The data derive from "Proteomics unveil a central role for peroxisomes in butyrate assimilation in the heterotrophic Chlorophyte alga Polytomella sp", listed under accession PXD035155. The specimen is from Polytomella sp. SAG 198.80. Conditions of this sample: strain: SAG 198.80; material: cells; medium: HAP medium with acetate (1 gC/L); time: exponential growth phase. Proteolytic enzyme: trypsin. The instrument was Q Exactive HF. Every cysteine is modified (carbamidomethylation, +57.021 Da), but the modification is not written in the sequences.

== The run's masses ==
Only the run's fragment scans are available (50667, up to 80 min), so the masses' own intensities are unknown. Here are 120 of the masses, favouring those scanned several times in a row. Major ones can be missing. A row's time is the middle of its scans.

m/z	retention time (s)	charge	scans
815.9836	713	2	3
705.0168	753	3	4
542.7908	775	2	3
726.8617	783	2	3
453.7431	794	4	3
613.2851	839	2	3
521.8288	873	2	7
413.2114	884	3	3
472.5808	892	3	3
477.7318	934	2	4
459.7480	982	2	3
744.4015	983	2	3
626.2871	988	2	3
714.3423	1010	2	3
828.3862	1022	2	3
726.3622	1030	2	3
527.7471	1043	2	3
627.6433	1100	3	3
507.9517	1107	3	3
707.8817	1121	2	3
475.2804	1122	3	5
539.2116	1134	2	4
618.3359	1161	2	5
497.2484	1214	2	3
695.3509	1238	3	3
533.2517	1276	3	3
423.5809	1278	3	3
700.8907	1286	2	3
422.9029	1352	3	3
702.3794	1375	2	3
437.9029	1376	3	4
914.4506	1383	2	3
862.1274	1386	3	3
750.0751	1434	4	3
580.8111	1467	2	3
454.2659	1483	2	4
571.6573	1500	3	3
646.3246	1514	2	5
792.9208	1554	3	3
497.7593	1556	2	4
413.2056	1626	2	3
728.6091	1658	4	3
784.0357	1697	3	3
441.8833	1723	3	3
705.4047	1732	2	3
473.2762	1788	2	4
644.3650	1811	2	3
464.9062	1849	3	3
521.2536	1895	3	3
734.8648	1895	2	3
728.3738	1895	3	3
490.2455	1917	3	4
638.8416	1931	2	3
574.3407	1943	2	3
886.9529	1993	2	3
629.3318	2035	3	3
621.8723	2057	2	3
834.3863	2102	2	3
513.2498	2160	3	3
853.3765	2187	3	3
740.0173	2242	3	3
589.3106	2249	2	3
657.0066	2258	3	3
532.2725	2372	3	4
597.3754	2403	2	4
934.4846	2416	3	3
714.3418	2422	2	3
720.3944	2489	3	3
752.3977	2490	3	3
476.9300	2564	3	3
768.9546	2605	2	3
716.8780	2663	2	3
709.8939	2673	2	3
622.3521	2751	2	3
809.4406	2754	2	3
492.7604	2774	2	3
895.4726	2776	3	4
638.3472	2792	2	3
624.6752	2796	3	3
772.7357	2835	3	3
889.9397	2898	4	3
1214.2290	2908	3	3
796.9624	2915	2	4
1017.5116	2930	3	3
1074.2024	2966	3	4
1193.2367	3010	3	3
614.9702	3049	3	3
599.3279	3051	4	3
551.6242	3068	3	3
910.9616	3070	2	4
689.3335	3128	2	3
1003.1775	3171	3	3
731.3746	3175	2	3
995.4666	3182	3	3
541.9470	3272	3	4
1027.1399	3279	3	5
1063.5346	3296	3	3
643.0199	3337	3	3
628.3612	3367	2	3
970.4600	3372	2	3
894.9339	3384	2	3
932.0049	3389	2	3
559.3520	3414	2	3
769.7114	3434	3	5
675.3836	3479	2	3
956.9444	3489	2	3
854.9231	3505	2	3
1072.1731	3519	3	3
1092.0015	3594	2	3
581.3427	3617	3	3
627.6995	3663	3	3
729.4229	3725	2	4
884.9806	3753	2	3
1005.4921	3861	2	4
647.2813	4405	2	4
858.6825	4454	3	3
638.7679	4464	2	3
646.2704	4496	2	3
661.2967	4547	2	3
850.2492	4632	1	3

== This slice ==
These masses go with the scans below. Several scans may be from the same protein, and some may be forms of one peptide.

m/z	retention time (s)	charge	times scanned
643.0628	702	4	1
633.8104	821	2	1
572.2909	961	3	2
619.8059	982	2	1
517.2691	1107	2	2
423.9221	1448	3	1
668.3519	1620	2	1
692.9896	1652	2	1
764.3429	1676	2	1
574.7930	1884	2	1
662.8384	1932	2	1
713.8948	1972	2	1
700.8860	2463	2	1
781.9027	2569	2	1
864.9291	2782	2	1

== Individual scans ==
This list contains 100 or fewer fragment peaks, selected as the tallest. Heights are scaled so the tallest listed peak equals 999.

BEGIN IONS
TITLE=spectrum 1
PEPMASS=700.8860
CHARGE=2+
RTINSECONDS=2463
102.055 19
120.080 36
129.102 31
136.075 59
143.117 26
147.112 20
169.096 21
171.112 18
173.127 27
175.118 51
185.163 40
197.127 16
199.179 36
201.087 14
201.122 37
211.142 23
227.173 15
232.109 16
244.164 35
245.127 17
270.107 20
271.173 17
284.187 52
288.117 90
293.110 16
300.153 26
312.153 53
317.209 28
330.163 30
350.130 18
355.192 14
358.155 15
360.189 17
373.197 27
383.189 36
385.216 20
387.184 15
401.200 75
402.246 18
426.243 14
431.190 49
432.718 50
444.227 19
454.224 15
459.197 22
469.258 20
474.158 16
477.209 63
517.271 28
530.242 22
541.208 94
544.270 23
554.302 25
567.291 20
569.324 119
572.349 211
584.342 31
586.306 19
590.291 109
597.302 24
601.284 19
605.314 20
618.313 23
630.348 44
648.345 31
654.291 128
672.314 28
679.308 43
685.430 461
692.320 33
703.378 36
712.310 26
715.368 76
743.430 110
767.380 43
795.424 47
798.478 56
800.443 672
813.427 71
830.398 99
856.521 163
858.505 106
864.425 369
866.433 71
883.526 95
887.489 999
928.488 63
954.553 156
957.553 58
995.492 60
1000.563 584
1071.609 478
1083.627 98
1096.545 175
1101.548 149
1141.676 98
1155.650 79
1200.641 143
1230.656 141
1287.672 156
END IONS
Putative IDs: {"LSEALSDLGLNIR": 0.99}
Source protein: non-specific serine/threonine protein kinase (PPAR00522_LOCUS21966, A0A7S0VLB3, Polytomella parva)
Fragment assignments: y8 (887.489) | y9 (1000.563) | y10 (1071.609) | y6 (685.430) | y5 (572.349) | b11-17 (1096.545) | y12 (1287.672) | y11 (1200.641) | internal SEA (288.117) | b4 (401.200) | b3-18 (312.153) | y1 (175.118) | b2 (201.122) | b4-18 (383.189) | b3 (330.163) | a2 (173.127) | y3-17 (385.216) | internal SEA-18 (270.107) | immonium E (102.055) | y3 (402.246) | y2-17 (271.173) | internal ALSD (387.184) | internal EA (201.087)
Likely also present: GLETGLDGWDLPK [z=2] - y1 (147.112) | b2 (171.112) | y2 (244.164) | b3 (300.153) | y6 (715.368) | y7 (830.398) | y10 (1101.548)

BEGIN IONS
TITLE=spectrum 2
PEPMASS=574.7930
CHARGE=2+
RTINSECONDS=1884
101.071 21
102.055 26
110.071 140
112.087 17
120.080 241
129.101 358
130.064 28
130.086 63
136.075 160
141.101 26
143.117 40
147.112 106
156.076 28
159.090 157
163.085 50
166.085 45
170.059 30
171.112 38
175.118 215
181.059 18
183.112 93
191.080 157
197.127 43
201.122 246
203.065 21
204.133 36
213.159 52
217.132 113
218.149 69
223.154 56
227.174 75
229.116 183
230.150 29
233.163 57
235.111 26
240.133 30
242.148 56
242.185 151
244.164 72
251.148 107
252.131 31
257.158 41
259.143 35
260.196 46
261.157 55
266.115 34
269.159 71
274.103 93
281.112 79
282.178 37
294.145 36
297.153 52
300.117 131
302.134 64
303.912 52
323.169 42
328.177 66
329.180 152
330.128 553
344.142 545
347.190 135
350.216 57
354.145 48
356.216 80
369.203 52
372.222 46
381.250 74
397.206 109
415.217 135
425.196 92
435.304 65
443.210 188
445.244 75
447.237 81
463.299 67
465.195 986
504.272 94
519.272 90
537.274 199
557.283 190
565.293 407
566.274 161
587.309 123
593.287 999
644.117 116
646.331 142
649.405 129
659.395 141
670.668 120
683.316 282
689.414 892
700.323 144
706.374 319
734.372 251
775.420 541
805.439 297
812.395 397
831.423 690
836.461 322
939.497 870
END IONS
Putative IDs: {"IDDVIKPSDF": 0.99}
Source protein: Uncharacterized protein (PPAR00522_LOCUS1817, A0A7S0UKN2, Polytomella parva)
Fragment assignments: y5 (593.287) | y4 (465.195) | internal DDV (330.128) | b3 (344.142) | y6 (706.374) | y7 (805.439) | a2 (201.122) | immonium F (120.080) | b4 (443.210) | b2 (229.116) | parent-17^2 (566.274) | a4 (415.217) | internal PSD (300.117) | b4-18 (425.196) | y2 (281.112) | y5^2 (297.153) | y1 (166.085)

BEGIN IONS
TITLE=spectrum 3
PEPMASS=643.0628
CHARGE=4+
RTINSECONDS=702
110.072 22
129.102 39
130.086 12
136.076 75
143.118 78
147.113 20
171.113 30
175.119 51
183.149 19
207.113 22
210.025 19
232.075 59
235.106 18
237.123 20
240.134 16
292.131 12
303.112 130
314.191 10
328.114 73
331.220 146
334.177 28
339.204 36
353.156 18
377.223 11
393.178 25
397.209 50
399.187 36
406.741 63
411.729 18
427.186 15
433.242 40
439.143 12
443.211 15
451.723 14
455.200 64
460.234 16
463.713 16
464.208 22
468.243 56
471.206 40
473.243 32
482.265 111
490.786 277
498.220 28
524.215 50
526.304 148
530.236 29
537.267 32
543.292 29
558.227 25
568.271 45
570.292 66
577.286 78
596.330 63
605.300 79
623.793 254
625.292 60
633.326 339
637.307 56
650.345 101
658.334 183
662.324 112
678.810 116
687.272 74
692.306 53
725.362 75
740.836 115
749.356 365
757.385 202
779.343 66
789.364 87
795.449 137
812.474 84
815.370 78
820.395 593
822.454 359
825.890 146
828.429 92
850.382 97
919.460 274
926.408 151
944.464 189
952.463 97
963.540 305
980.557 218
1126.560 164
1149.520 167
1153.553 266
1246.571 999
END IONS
Putative IDs: {"AVYAGEHEKPLQPDDVASGHASYK": 0.99}
Source protein: beta-ketoacyl-[acyl-carrier-protein] synthase III (PPAR00522_LOCUS7390, A0A7S0USX3, Polytomella parva)
Fragment assignments: y12 (1246.571) | y8 (820.395) | y7 (749.356) | y9 (919.460) | y12^2 (623.793) | y11 (1149.520) | b15^2 (825.890) | y13-18^2 (678.810) | y6 (662.324) | y5 (605.300) | a2 (143.118) | immonium Y (136.076) | internal PDD (328.114) | y4 (468.243) | y3 (397.209) | y1-18 (129.102) | internal PLQ (339.204) | b2 (171.113) | internal PDDVA (498.220) | b3 (334.177) | immonium H (110.072) | y1 (147.113) | internal ASGH (353.156) | y9^2 (460.234) | y9-17^2 (451.723) | internal YAG (292.131) | y1-17 (130.086)

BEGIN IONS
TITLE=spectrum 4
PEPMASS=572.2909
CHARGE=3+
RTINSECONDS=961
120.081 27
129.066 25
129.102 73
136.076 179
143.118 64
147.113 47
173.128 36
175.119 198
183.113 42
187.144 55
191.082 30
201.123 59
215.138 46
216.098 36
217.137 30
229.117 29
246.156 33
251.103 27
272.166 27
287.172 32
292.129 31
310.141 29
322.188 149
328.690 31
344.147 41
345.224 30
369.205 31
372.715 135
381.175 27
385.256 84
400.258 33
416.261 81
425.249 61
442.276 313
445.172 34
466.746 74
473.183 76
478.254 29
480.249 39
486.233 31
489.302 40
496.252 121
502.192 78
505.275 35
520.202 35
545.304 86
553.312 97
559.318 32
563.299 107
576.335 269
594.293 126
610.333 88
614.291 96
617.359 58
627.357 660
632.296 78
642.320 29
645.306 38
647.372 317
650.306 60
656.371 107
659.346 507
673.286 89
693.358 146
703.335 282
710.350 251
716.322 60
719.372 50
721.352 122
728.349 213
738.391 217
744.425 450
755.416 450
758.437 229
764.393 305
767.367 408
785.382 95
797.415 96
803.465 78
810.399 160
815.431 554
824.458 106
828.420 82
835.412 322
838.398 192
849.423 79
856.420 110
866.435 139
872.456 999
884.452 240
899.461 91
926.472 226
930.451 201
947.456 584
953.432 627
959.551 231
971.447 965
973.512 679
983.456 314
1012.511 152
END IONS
Putative IDs: {"ELDRVDGADPASLTQK": 0.99}
Source protein: Glutaredoxin (PPAR00522_LOCUS16076, A0A7S0VBN1, Polytomella parva)
Fragment assignments: b9 (971.447) | b9-18 (953.432) | y7 (744.425) | b7-18 (767.367) | y6 (647.372) | y5 (576.335) | b6-18 (710.350) | b6 (728.349) | b8-18 (838.398) | y7^2 (372.715) | b4-18 (496.252) | b8 (856.420) | b7 (785.382) | a8 (828.420) | y1-18 (129.102) | y1 (147.113) | a2 (215.138) | y4 (489.302) | b9^2 (486.233)

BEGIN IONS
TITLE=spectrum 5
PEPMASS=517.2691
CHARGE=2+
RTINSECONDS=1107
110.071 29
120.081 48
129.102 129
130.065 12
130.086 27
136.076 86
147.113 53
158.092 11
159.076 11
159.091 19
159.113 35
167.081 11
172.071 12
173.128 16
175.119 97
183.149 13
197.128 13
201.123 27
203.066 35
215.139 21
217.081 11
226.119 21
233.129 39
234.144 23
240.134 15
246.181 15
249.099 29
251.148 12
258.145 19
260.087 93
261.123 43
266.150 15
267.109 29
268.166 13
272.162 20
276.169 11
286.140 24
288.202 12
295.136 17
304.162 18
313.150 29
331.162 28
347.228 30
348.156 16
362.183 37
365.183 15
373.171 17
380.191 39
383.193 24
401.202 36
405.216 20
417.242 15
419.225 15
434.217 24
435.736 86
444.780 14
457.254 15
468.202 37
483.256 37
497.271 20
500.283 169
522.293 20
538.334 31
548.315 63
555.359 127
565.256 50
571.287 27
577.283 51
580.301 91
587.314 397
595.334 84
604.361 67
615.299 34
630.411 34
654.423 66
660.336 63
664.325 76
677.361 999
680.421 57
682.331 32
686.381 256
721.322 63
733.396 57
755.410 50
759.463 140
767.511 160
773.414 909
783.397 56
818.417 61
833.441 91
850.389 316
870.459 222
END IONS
Putative IDs: {"YPSVSPLDR": 0.99}
Source protein: Glutaredoxin (PPAR00522_LOCUS16076, A0A7S0VBN1, Polytomella parva)
Fragment assignments: y7 (773.414) | y5 (587.314) | y6 (686.381) | y8 (870.459) | y4 (500.283) | y1 (175.119) | immonium Y (136.076) | y8^2 (435.736) | y7-18 (755.410) | b2 (261.123) | a2 (233.129) | y4-17 (483.256) | b3 (348.156) | y1-17 (158.092)

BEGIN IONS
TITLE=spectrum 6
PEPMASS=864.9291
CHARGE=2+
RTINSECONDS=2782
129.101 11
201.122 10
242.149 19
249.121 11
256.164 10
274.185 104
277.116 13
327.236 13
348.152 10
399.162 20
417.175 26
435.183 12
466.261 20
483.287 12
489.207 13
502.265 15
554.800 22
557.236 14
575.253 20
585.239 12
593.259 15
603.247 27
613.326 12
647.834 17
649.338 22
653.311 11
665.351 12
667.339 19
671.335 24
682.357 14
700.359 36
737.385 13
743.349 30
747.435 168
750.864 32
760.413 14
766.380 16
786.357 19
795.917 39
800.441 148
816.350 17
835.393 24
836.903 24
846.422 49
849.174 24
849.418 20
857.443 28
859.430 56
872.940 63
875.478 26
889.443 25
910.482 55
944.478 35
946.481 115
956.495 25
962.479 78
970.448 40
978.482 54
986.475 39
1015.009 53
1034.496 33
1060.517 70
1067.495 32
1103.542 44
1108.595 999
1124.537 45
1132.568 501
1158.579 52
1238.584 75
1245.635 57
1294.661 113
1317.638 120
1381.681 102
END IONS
Putative IDs: {"EFASWPTYPQLYVK": 0.90}
Source protein: Glutaredoxin (PPAR00522_LOCUS16076, A0A7S0VBN1, Polytomella parva)
Fragment assignments: y9 (1108.595) | y6 (747.435) | y10 (1294.661) | internal PTYPQL (700.359) | b5-18 (603.247) | b4-18 (417.175) | y9^2 (554.800) | y10^2 (647.834) | internal YPQL (502.265) | b2 (277.116) | b4 (435.183) | y1-18 (129.101) | a2 (249.121) | b3 (348.152)

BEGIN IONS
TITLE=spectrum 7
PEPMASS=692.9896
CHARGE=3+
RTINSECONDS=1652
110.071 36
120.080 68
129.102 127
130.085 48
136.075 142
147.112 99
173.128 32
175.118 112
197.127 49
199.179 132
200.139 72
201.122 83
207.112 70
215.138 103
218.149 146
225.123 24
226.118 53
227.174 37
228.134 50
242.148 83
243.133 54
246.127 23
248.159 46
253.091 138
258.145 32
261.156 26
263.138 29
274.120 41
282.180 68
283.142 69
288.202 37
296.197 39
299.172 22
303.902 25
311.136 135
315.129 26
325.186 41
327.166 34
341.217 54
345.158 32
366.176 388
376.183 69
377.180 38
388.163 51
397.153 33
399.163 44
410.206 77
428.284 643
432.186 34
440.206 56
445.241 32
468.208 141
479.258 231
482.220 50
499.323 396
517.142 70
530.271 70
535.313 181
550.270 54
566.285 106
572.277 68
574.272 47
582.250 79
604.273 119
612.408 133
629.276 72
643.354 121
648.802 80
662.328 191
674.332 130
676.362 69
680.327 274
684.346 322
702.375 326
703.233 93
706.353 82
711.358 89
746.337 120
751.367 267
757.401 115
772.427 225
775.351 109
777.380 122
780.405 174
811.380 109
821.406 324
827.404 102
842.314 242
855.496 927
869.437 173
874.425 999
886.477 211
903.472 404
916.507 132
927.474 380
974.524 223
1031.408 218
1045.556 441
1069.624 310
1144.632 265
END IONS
Putative IDs: none found

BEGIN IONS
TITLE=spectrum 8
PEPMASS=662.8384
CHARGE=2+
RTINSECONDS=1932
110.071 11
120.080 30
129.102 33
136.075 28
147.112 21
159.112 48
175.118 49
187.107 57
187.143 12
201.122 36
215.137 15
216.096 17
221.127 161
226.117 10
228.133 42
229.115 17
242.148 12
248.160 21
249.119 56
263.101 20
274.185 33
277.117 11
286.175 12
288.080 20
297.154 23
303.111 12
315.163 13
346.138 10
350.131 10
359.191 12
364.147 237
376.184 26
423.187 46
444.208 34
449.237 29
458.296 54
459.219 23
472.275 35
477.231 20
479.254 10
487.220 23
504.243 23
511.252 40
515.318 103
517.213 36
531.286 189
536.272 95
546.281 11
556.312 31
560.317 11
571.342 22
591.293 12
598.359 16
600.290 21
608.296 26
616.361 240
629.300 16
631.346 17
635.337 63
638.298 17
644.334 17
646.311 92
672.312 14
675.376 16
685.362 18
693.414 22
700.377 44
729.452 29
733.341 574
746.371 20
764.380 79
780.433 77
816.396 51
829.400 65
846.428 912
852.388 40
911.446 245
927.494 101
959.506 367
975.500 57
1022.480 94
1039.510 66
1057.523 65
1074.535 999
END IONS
Putative IDs: {"TFDILSDQEVR with an M+2 precursor": 0.99}
Source protein: Glutaredoxin (PPAR00522_LOCUS16076, A0A7S0VBN1, Polytomella parva)
Fragment assignments: y9 (1074.535) | y7 (846.428) | y6 (733.341) | y8 (959.506) | b3 (364.147) | y4 (531.286) | a2 (221.127) | y5 (646.311) | y7-17 (829.400) | b2 (249.119) | y1 (175.118) | internal LS (201.122) | internal LSDQ (444.208) | y2 (274.185) | immonium F (120.080) | a4 (449.237) | internal FDI (376.184) | b4-18 (459.219) | internal FD (263.101) | b4 (477.231) | internal DI (229.115) | b3-18 (346.138)

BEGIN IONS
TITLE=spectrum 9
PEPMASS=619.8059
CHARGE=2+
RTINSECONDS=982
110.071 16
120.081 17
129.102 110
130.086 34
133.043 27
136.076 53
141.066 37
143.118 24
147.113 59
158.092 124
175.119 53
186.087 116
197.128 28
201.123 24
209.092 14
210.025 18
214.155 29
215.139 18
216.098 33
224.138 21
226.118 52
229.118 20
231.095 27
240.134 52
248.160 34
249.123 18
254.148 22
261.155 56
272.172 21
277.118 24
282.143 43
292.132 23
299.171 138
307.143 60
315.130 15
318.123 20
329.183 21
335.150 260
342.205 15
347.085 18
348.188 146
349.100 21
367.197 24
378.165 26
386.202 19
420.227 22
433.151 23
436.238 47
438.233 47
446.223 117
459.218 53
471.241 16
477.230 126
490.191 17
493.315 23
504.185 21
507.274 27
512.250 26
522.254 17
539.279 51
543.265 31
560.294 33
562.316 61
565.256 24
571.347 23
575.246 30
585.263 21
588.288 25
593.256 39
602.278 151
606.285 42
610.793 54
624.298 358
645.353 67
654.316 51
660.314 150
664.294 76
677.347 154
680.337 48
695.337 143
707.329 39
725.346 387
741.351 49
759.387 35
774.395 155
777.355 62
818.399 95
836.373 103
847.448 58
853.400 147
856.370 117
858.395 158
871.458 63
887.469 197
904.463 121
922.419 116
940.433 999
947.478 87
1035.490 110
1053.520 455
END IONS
Putative IDs: {"NALSQTFESNK": 0.99}
Source protein: Glutaredoxin (PPAR00522_LOCUS16076, A0A7S0VBN1, Polytomella parva)
Fragment assignments: y8 (940.433) | y9 (1053.520) | y6 (725.346) | y5 (624.298) | y7 (853.400) | y3 (348.188) | b3 (299.171) | y4 (477.230) | a2 (158.092) | y8-18 (922.419) | b2 (186.087) | y1-18 (129.102) | y7-17 (836.373) | y1 (147.113) | y2 (261.155) | parent-18^2 (610.793) | y4-18 (459.218) | b3-17 (282.143) | y5-18 (606.285) | y6-18 (707.329) | y1-17 (130.086) | internal SQ (216.098) | internal TFE (378.165) | internal LS (201.123) | internal FE (277.118) | internal LSQ (329.183) | b4 (386.202) | internal TF (249.123) | immonium F (120.081)

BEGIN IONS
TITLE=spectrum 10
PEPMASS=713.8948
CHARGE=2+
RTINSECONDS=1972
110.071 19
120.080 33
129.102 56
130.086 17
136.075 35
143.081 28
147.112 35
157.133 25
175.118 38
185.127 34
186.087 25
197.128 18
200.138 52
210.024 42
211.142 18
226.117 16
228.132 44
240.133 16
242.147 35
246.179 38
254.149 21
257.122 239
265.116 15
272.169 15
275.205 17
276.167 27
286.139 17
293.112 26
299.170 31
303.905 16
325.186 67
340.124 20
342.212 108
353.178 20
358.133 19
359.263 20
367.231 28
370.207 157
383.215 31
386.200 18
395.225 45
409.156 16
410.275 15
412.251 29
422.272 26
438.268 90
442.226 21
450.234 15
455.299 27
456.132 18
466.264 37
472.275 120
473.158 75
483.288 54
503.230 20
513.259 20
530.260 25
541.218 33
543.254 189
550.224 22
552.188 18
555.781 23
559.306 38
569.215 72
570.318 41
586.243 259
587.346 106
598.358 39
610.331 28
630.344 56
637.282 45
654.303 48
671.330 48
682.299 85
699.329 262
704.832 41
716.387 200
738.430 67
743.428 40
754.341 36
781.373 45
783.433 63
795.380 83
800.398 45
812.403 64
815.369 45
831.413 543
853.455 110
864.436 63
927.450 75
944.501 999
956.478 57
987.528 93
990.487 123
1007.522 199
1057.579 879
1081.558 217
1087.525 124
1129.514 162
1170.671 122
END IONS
Putative IDs: {"AANLLLDENNIVK": 0.99}
Source protein: non-specific serine/threonine protein kinase (PPAR00522_LOCUS21966, A0A7S0VLB3, Polytomella parva)
Fragment assignments: y8 (944.501) | y9 (1057.579) | y7 (831.413) | b3 (257.122) | y6 (716.387) | b4 (370.207) | y10 (1170.671) | a4 (342.212) | y5 (587.346) | internal DENN (473.158) | y1-18 (129.102) | b5 (483.288) | internal NL-28 (200.138) | internal NL (228.132) | y5-17 (570.318) | y2 (246.179) | b5-17 (466.264) | y1 (147.112) | internal ANL (299.170) | internal ANLL (412.251) | b2 (143.081) | internal AN (186.087) | b4-17 (353.178) | internal ENN-18 (340.124) | y3 (359.263) | internal ENN (358.133) | y1-17 (130.086)

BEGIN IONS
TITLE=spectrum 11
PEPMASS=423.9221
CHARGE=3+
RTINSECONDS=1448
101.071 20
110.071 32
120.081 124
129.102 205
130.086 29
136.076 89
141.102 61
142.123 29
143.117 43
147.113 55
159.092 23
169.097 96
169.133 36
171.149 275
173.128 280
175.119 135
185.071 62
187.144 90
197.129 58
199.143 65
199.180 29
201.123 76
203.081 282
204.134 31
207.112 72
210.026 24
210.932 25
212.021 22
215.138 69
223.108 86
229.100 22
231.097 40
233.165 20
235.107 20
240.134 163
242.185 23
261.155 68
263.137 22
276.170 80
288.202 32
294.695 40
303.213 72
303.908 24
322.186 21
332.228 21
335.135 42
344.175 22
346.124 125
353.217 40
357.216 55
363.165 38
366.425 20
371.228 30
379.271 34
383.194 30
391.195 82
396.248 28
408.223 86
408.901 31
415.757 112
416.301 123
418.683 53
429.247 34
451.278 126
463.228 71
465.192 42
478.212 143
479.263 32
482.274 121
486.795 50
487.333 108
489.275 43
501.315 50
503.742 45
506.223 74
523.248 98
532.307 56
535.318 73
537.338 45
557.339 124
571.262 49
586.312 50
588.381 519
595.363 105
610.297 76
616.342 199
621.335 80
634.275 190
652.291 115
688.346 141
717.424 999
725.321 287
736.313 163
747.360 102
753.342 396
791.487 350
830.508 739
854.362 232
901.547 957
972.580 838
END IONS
Putative IDs: {"TVPAALETALKR": 0.99}
Source protein: beta-ketoacyl-[acyl-carrier-protein] synthase III (PPAR00522_LOCUS7390, A0A7S0USX3, Polytomella parva)
Fragment assignments: y6 (717.424) | y8 (901.547) | y9 (972.580) | y7 (830.508) | y5 (588.381) | a2 (173.128) | internal PAA (240.134) | y1 (175.119) | y8^2 (451.278) | y3 (416.301) | y7^2 (415.757) | y4 (487.333) | internal PA (169.097) | b2 (201.123) | y10^2 (535.318) | y2 (303.213) | internal PA-28 (141.102) | internal VP (197.129) | y10^3 (357.216) | y9^2 (486.795) | y5^2 (294.695) | internal PAAL (353.217) | internal ET (231.097) | internal VP-28 (169.133) | internal LK (242.185)

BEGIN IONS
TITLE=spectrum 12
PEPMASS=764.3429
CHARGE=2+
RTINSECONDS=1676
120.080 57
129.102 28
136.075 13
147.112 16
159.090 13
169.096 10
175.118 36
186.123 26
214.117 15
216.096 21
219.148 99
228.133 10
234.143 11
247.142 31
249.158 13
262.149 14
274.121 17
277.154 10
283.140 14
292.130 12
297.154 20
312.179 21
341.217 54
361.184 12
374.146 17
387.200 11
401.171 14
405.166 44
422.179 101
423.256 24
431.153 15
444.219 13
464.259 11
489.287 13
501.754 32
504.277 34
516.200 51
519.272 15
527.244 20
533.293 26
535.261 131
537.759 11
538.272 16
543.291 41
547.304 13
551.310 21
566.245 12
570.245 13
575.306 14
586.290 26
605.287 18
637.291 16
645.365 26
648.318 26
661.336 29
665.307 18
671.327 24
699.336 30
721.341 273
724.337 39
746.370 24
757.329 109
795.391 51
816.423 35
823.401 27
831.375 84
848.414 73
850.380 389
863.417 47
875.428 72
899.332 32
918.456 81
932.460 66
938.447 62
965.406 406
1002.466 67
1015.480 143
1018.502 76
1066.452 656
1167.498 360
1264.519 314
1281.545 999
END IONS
Putative IDs: {"FVNTTDEWICSR": 0.99}
Source protein: beta-ketoacyl-[acyl-carrier-protein] synthase III (PPAR00522_LOCUS7390, A0A7S0USX3, Polytomella parva)
Fragment assignments: y10 (1281.545) | y8 (1066.452) | y7 (965.406) | y6 (850.380) | y9 (1167.498) | y10-17 (1264.519) | y5 (721.341) | y4 (535.261) | y3 (422.179) | a2 (219.148) | immonium F (120.080) | y1 (175.118) | b2 (247.142) | internal VN-28 (186.123) | internal NT (216.096) | internal IC (274.121) | internal VN (214.117) | internal DEW (431.153) | y2 (262.149) | b4-18 (444.219) | immonium W (159.090) | b3 (361.184)

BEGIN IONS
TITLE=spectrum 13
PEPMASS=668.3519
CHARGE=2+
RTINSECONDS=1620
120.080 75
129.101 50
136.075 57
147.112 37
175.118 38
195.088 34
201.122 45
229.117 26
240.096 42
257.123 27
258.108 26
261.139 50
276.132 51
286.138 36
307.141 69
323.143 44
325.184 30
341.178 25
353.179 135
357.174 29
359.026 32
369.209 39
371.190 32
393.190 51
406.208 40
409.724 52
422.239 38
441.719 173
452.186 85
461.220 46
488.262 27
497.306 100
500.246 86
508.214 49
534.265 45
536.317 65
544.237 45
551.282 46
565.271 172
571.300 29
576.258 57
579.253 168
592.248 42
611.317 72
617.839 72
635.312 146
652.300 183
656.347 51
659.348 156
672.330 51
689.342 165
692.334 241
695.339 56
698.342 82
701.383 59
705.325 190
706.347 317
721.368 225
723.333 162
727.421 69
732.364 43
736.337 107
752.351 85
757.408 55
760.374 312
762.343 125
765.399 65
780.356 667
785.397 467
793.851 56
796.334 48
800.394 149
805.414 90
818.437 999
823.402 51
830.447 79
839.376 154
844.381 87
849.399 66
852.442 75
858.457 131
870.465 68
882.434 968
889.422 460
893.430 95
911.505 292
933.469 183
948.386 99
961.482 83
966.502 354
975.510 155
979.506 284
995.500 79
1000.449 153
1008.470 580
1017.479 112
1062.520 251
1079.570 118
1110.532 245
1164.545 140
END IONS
Putative IDs: {"QQLFLATQVCK": 0.90}
Source protein: Uncharacterized protein (PPAR00522_LOCUS1817, A0A7S0UKN2, Polytomella parva)
Fragment assignments: y8 (966.502) | y6 (706.347) | parent-18^2 (659.348) | y5 (635.312) | b3-17 (353.179) | y9 (1079.570) | b4-17 (500.246) | immonium F (120.080) | y2 (307.141) | b6 (701.383) | y1-18 (129.101) | y4 (534.265) | b2-17 (240.096) | y3 (406.208) | y1 (147.112) | b2 (257.123)

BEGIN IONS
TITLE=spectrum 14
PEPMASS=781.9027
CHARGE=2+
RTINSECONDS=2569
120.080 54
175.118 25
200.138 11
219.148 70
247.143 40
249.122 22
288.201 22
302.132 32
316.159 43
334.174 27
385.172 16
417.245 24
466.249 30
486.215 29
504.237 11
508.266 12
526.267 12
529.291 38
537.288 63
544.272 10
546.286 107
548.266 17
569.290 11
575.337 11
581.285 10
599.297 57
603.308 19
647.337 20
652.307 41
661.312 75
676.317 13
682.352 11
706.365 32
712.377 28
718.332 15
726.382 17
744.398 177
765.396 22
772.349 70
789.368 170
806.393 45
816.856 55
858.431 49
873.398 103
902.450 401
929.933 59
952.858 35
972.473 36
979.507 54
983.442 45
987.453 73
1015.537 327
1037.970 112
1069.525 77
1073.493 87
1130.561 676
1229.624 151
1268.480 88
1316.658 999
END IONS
Putative IDs: {"FVSVDILQDEELR": 0.99}
Source protein: Glutaredoxin (PPAR00522_LOCUS16076, A0A7S0VBN1, Polytomella parva)
Fragment assignments: y11 (1316.658) | y9 (1130.561) | y7 (902.450) | y8 (1015.537) | y6 (789.368) | y10 (1229.624) | y4 (546.286) | y5 (661.312) | a2 (219.148) | y6-17 (772.349) | immonium F (120.080) | b3-18 (316.159) | b2 (247.143) | internal SVD (302.132) | internal LQDE (486.215) | b3 (334.174) | y1 (175.118) | y3 (417.245) | y2 (288.201) | b5 (548.266) | y8^2 (508.266)

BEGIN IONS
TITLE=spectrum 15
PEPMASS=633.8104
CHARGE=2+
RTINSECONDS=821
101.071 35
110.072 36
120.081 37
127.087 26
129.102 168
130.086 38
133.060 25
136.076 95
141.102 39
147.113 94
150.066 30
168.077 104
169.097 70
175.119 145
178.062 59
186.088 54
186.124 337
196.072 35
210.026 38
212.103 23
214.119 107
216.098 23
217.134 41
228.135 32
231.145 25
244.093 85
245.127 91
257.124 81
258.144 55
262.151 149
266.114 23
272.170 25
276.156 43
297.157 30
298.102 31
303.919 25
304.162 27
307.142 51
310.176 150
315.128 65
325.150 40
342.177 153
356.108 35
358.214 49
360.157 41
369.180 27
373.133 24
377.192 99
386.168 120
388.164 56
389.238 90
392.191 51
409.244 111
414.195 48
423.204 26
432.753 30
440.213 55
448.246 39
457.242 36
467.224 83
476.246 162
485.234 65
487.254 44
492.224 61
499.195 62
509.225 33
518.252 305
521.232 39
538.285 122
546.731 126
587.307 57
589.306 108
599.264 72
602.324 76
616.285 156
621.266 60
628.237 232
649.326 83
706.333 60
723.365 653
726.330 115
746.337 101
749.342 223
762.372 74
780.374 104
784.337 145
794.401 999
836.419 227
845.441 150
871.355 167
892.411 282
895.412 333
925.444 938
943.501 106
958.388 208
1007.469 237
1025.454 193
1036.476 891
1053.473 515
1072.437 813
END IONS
Putative IDs: {"NVQMAGQEVYK": 0.99}
Source protein: beta-ketoacyl-[acyl-carrier-protein] synthase III (PPAR00522_LOCUS7390, A0A7S0USX3, Polytomella parva)
Fragment assignments: y7 (794.401) | y8 (925.444) | y9-17 (1036.476) | y6 (723.365) | a2 (186.124) | y9-18^2 (518.252) | y1-18 (129.102) | b3 (342.177) | y2 (310.176) | y4 (538.285) | internal AGQE (386.168) | y3 (409.244) | b2 (214.119) | immonium Y (136.076) | y1 (147.113) | internal AGQ (257.124) | internal GQE (315.128) | y6-17 (706.333) | internal QMAG (388.164) | internal GQEV (414.195) | b3-17 (325.150) | y1-17 (130.086) | immonium Q (101.071)

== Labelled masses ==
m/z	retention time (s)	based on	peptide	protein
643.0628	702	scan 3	AVYAGEHEKPLQPDDVASGHASYK	beta-ketoacyl-[acyl-carrier-protein] synthase III (A0A7S0USX3)
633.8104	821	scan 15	NVQMAGQEVYK	beta-ketoacyl-[acyl-carrier-protein] synthase III (A0A7S0USX3)
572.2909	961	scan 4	ELDRVDGADPASLTQK	Glutaredoxin (A0A7S0VBN1)
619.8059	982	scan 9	NALSQTFESNK	Glutaredoxin (A0A7S0VBN1)
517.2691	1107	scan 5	YPSVSPLDR	Glutaredoxin (A0A7S0VBN1)
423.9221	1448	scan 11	TVPAALETALKR	beta-ketoacyl-[acyl-carrier-protein] synthase III (A0A7S0USX3)
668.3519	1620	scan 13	QQLFLATQVCK	Uncharacterized protein (A0A7S0UKN2)
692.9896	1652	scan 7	unlabelled	-
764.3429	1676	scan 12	FVNTTDEWICSR	beta-ketoacyl-[acyl-carrier-protein] synthase III (A0A7S0USX3)
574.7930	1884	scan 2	IDDVIKPSDF	Uncharacterized protein (A0A7S0UKN2)
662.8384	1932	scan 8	TFDILSDQEVR with an M+2 precursor	Glutaredoxin (A0A7S0VBN1)
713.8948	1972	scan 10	AANLLLDENNIVK	non-specific serine/threonine protein kinase (A0A7S0VLB3)
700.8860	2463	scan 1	LSEALSDLGLNIR	non-specific serine/threonine protein kinase (A0A7S0VLB3)
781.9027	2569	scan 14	FVSVDILQDEELR	Glutaredoxin (A0A7S0VBN1)
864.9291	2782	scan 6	EFASWPTYPQLYVK	Glutaredoxin (A0A7S0VBN1)

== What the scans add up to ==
- Scans 1 and 10: 2 peptides of non-specific serine/threonine protein kinase (PPAR00522_LOCUS21966, A0A7S0VLB3, Polytomella parva). These scans cover residues 200-212 and 433-445 of its 592 residues.
- Scans 2 and 13: 2 peptides of Uncharacterized protein (PPAR00522_LOCUS1817, A0A7S0UKN2, Polytomella parva). These scans cover residues 100-110 and 115-124 of its 124 residues.
- Scans 3, 11, 12 and 15: 4 peptides of beta-ketoacyl-[acyl-carrier-protein] synthase III (PPAR00522_LOCUS7390, A0A7S0USX3, Polytomella parva). These scans cover residues 77-88, 262-296 and 301-312 of its 402 residues.
- Scans 4, 5, 6, 8, 9 and 14: 6 peptides of Glutaredoxin (PPAR00522_LOCUS16076, A0A7S0VBN1, Polytomella parva). These scans cover residues 11-21, 84-99, 107-115, 155-167, 172-185 and 268-278 of its 326 residues.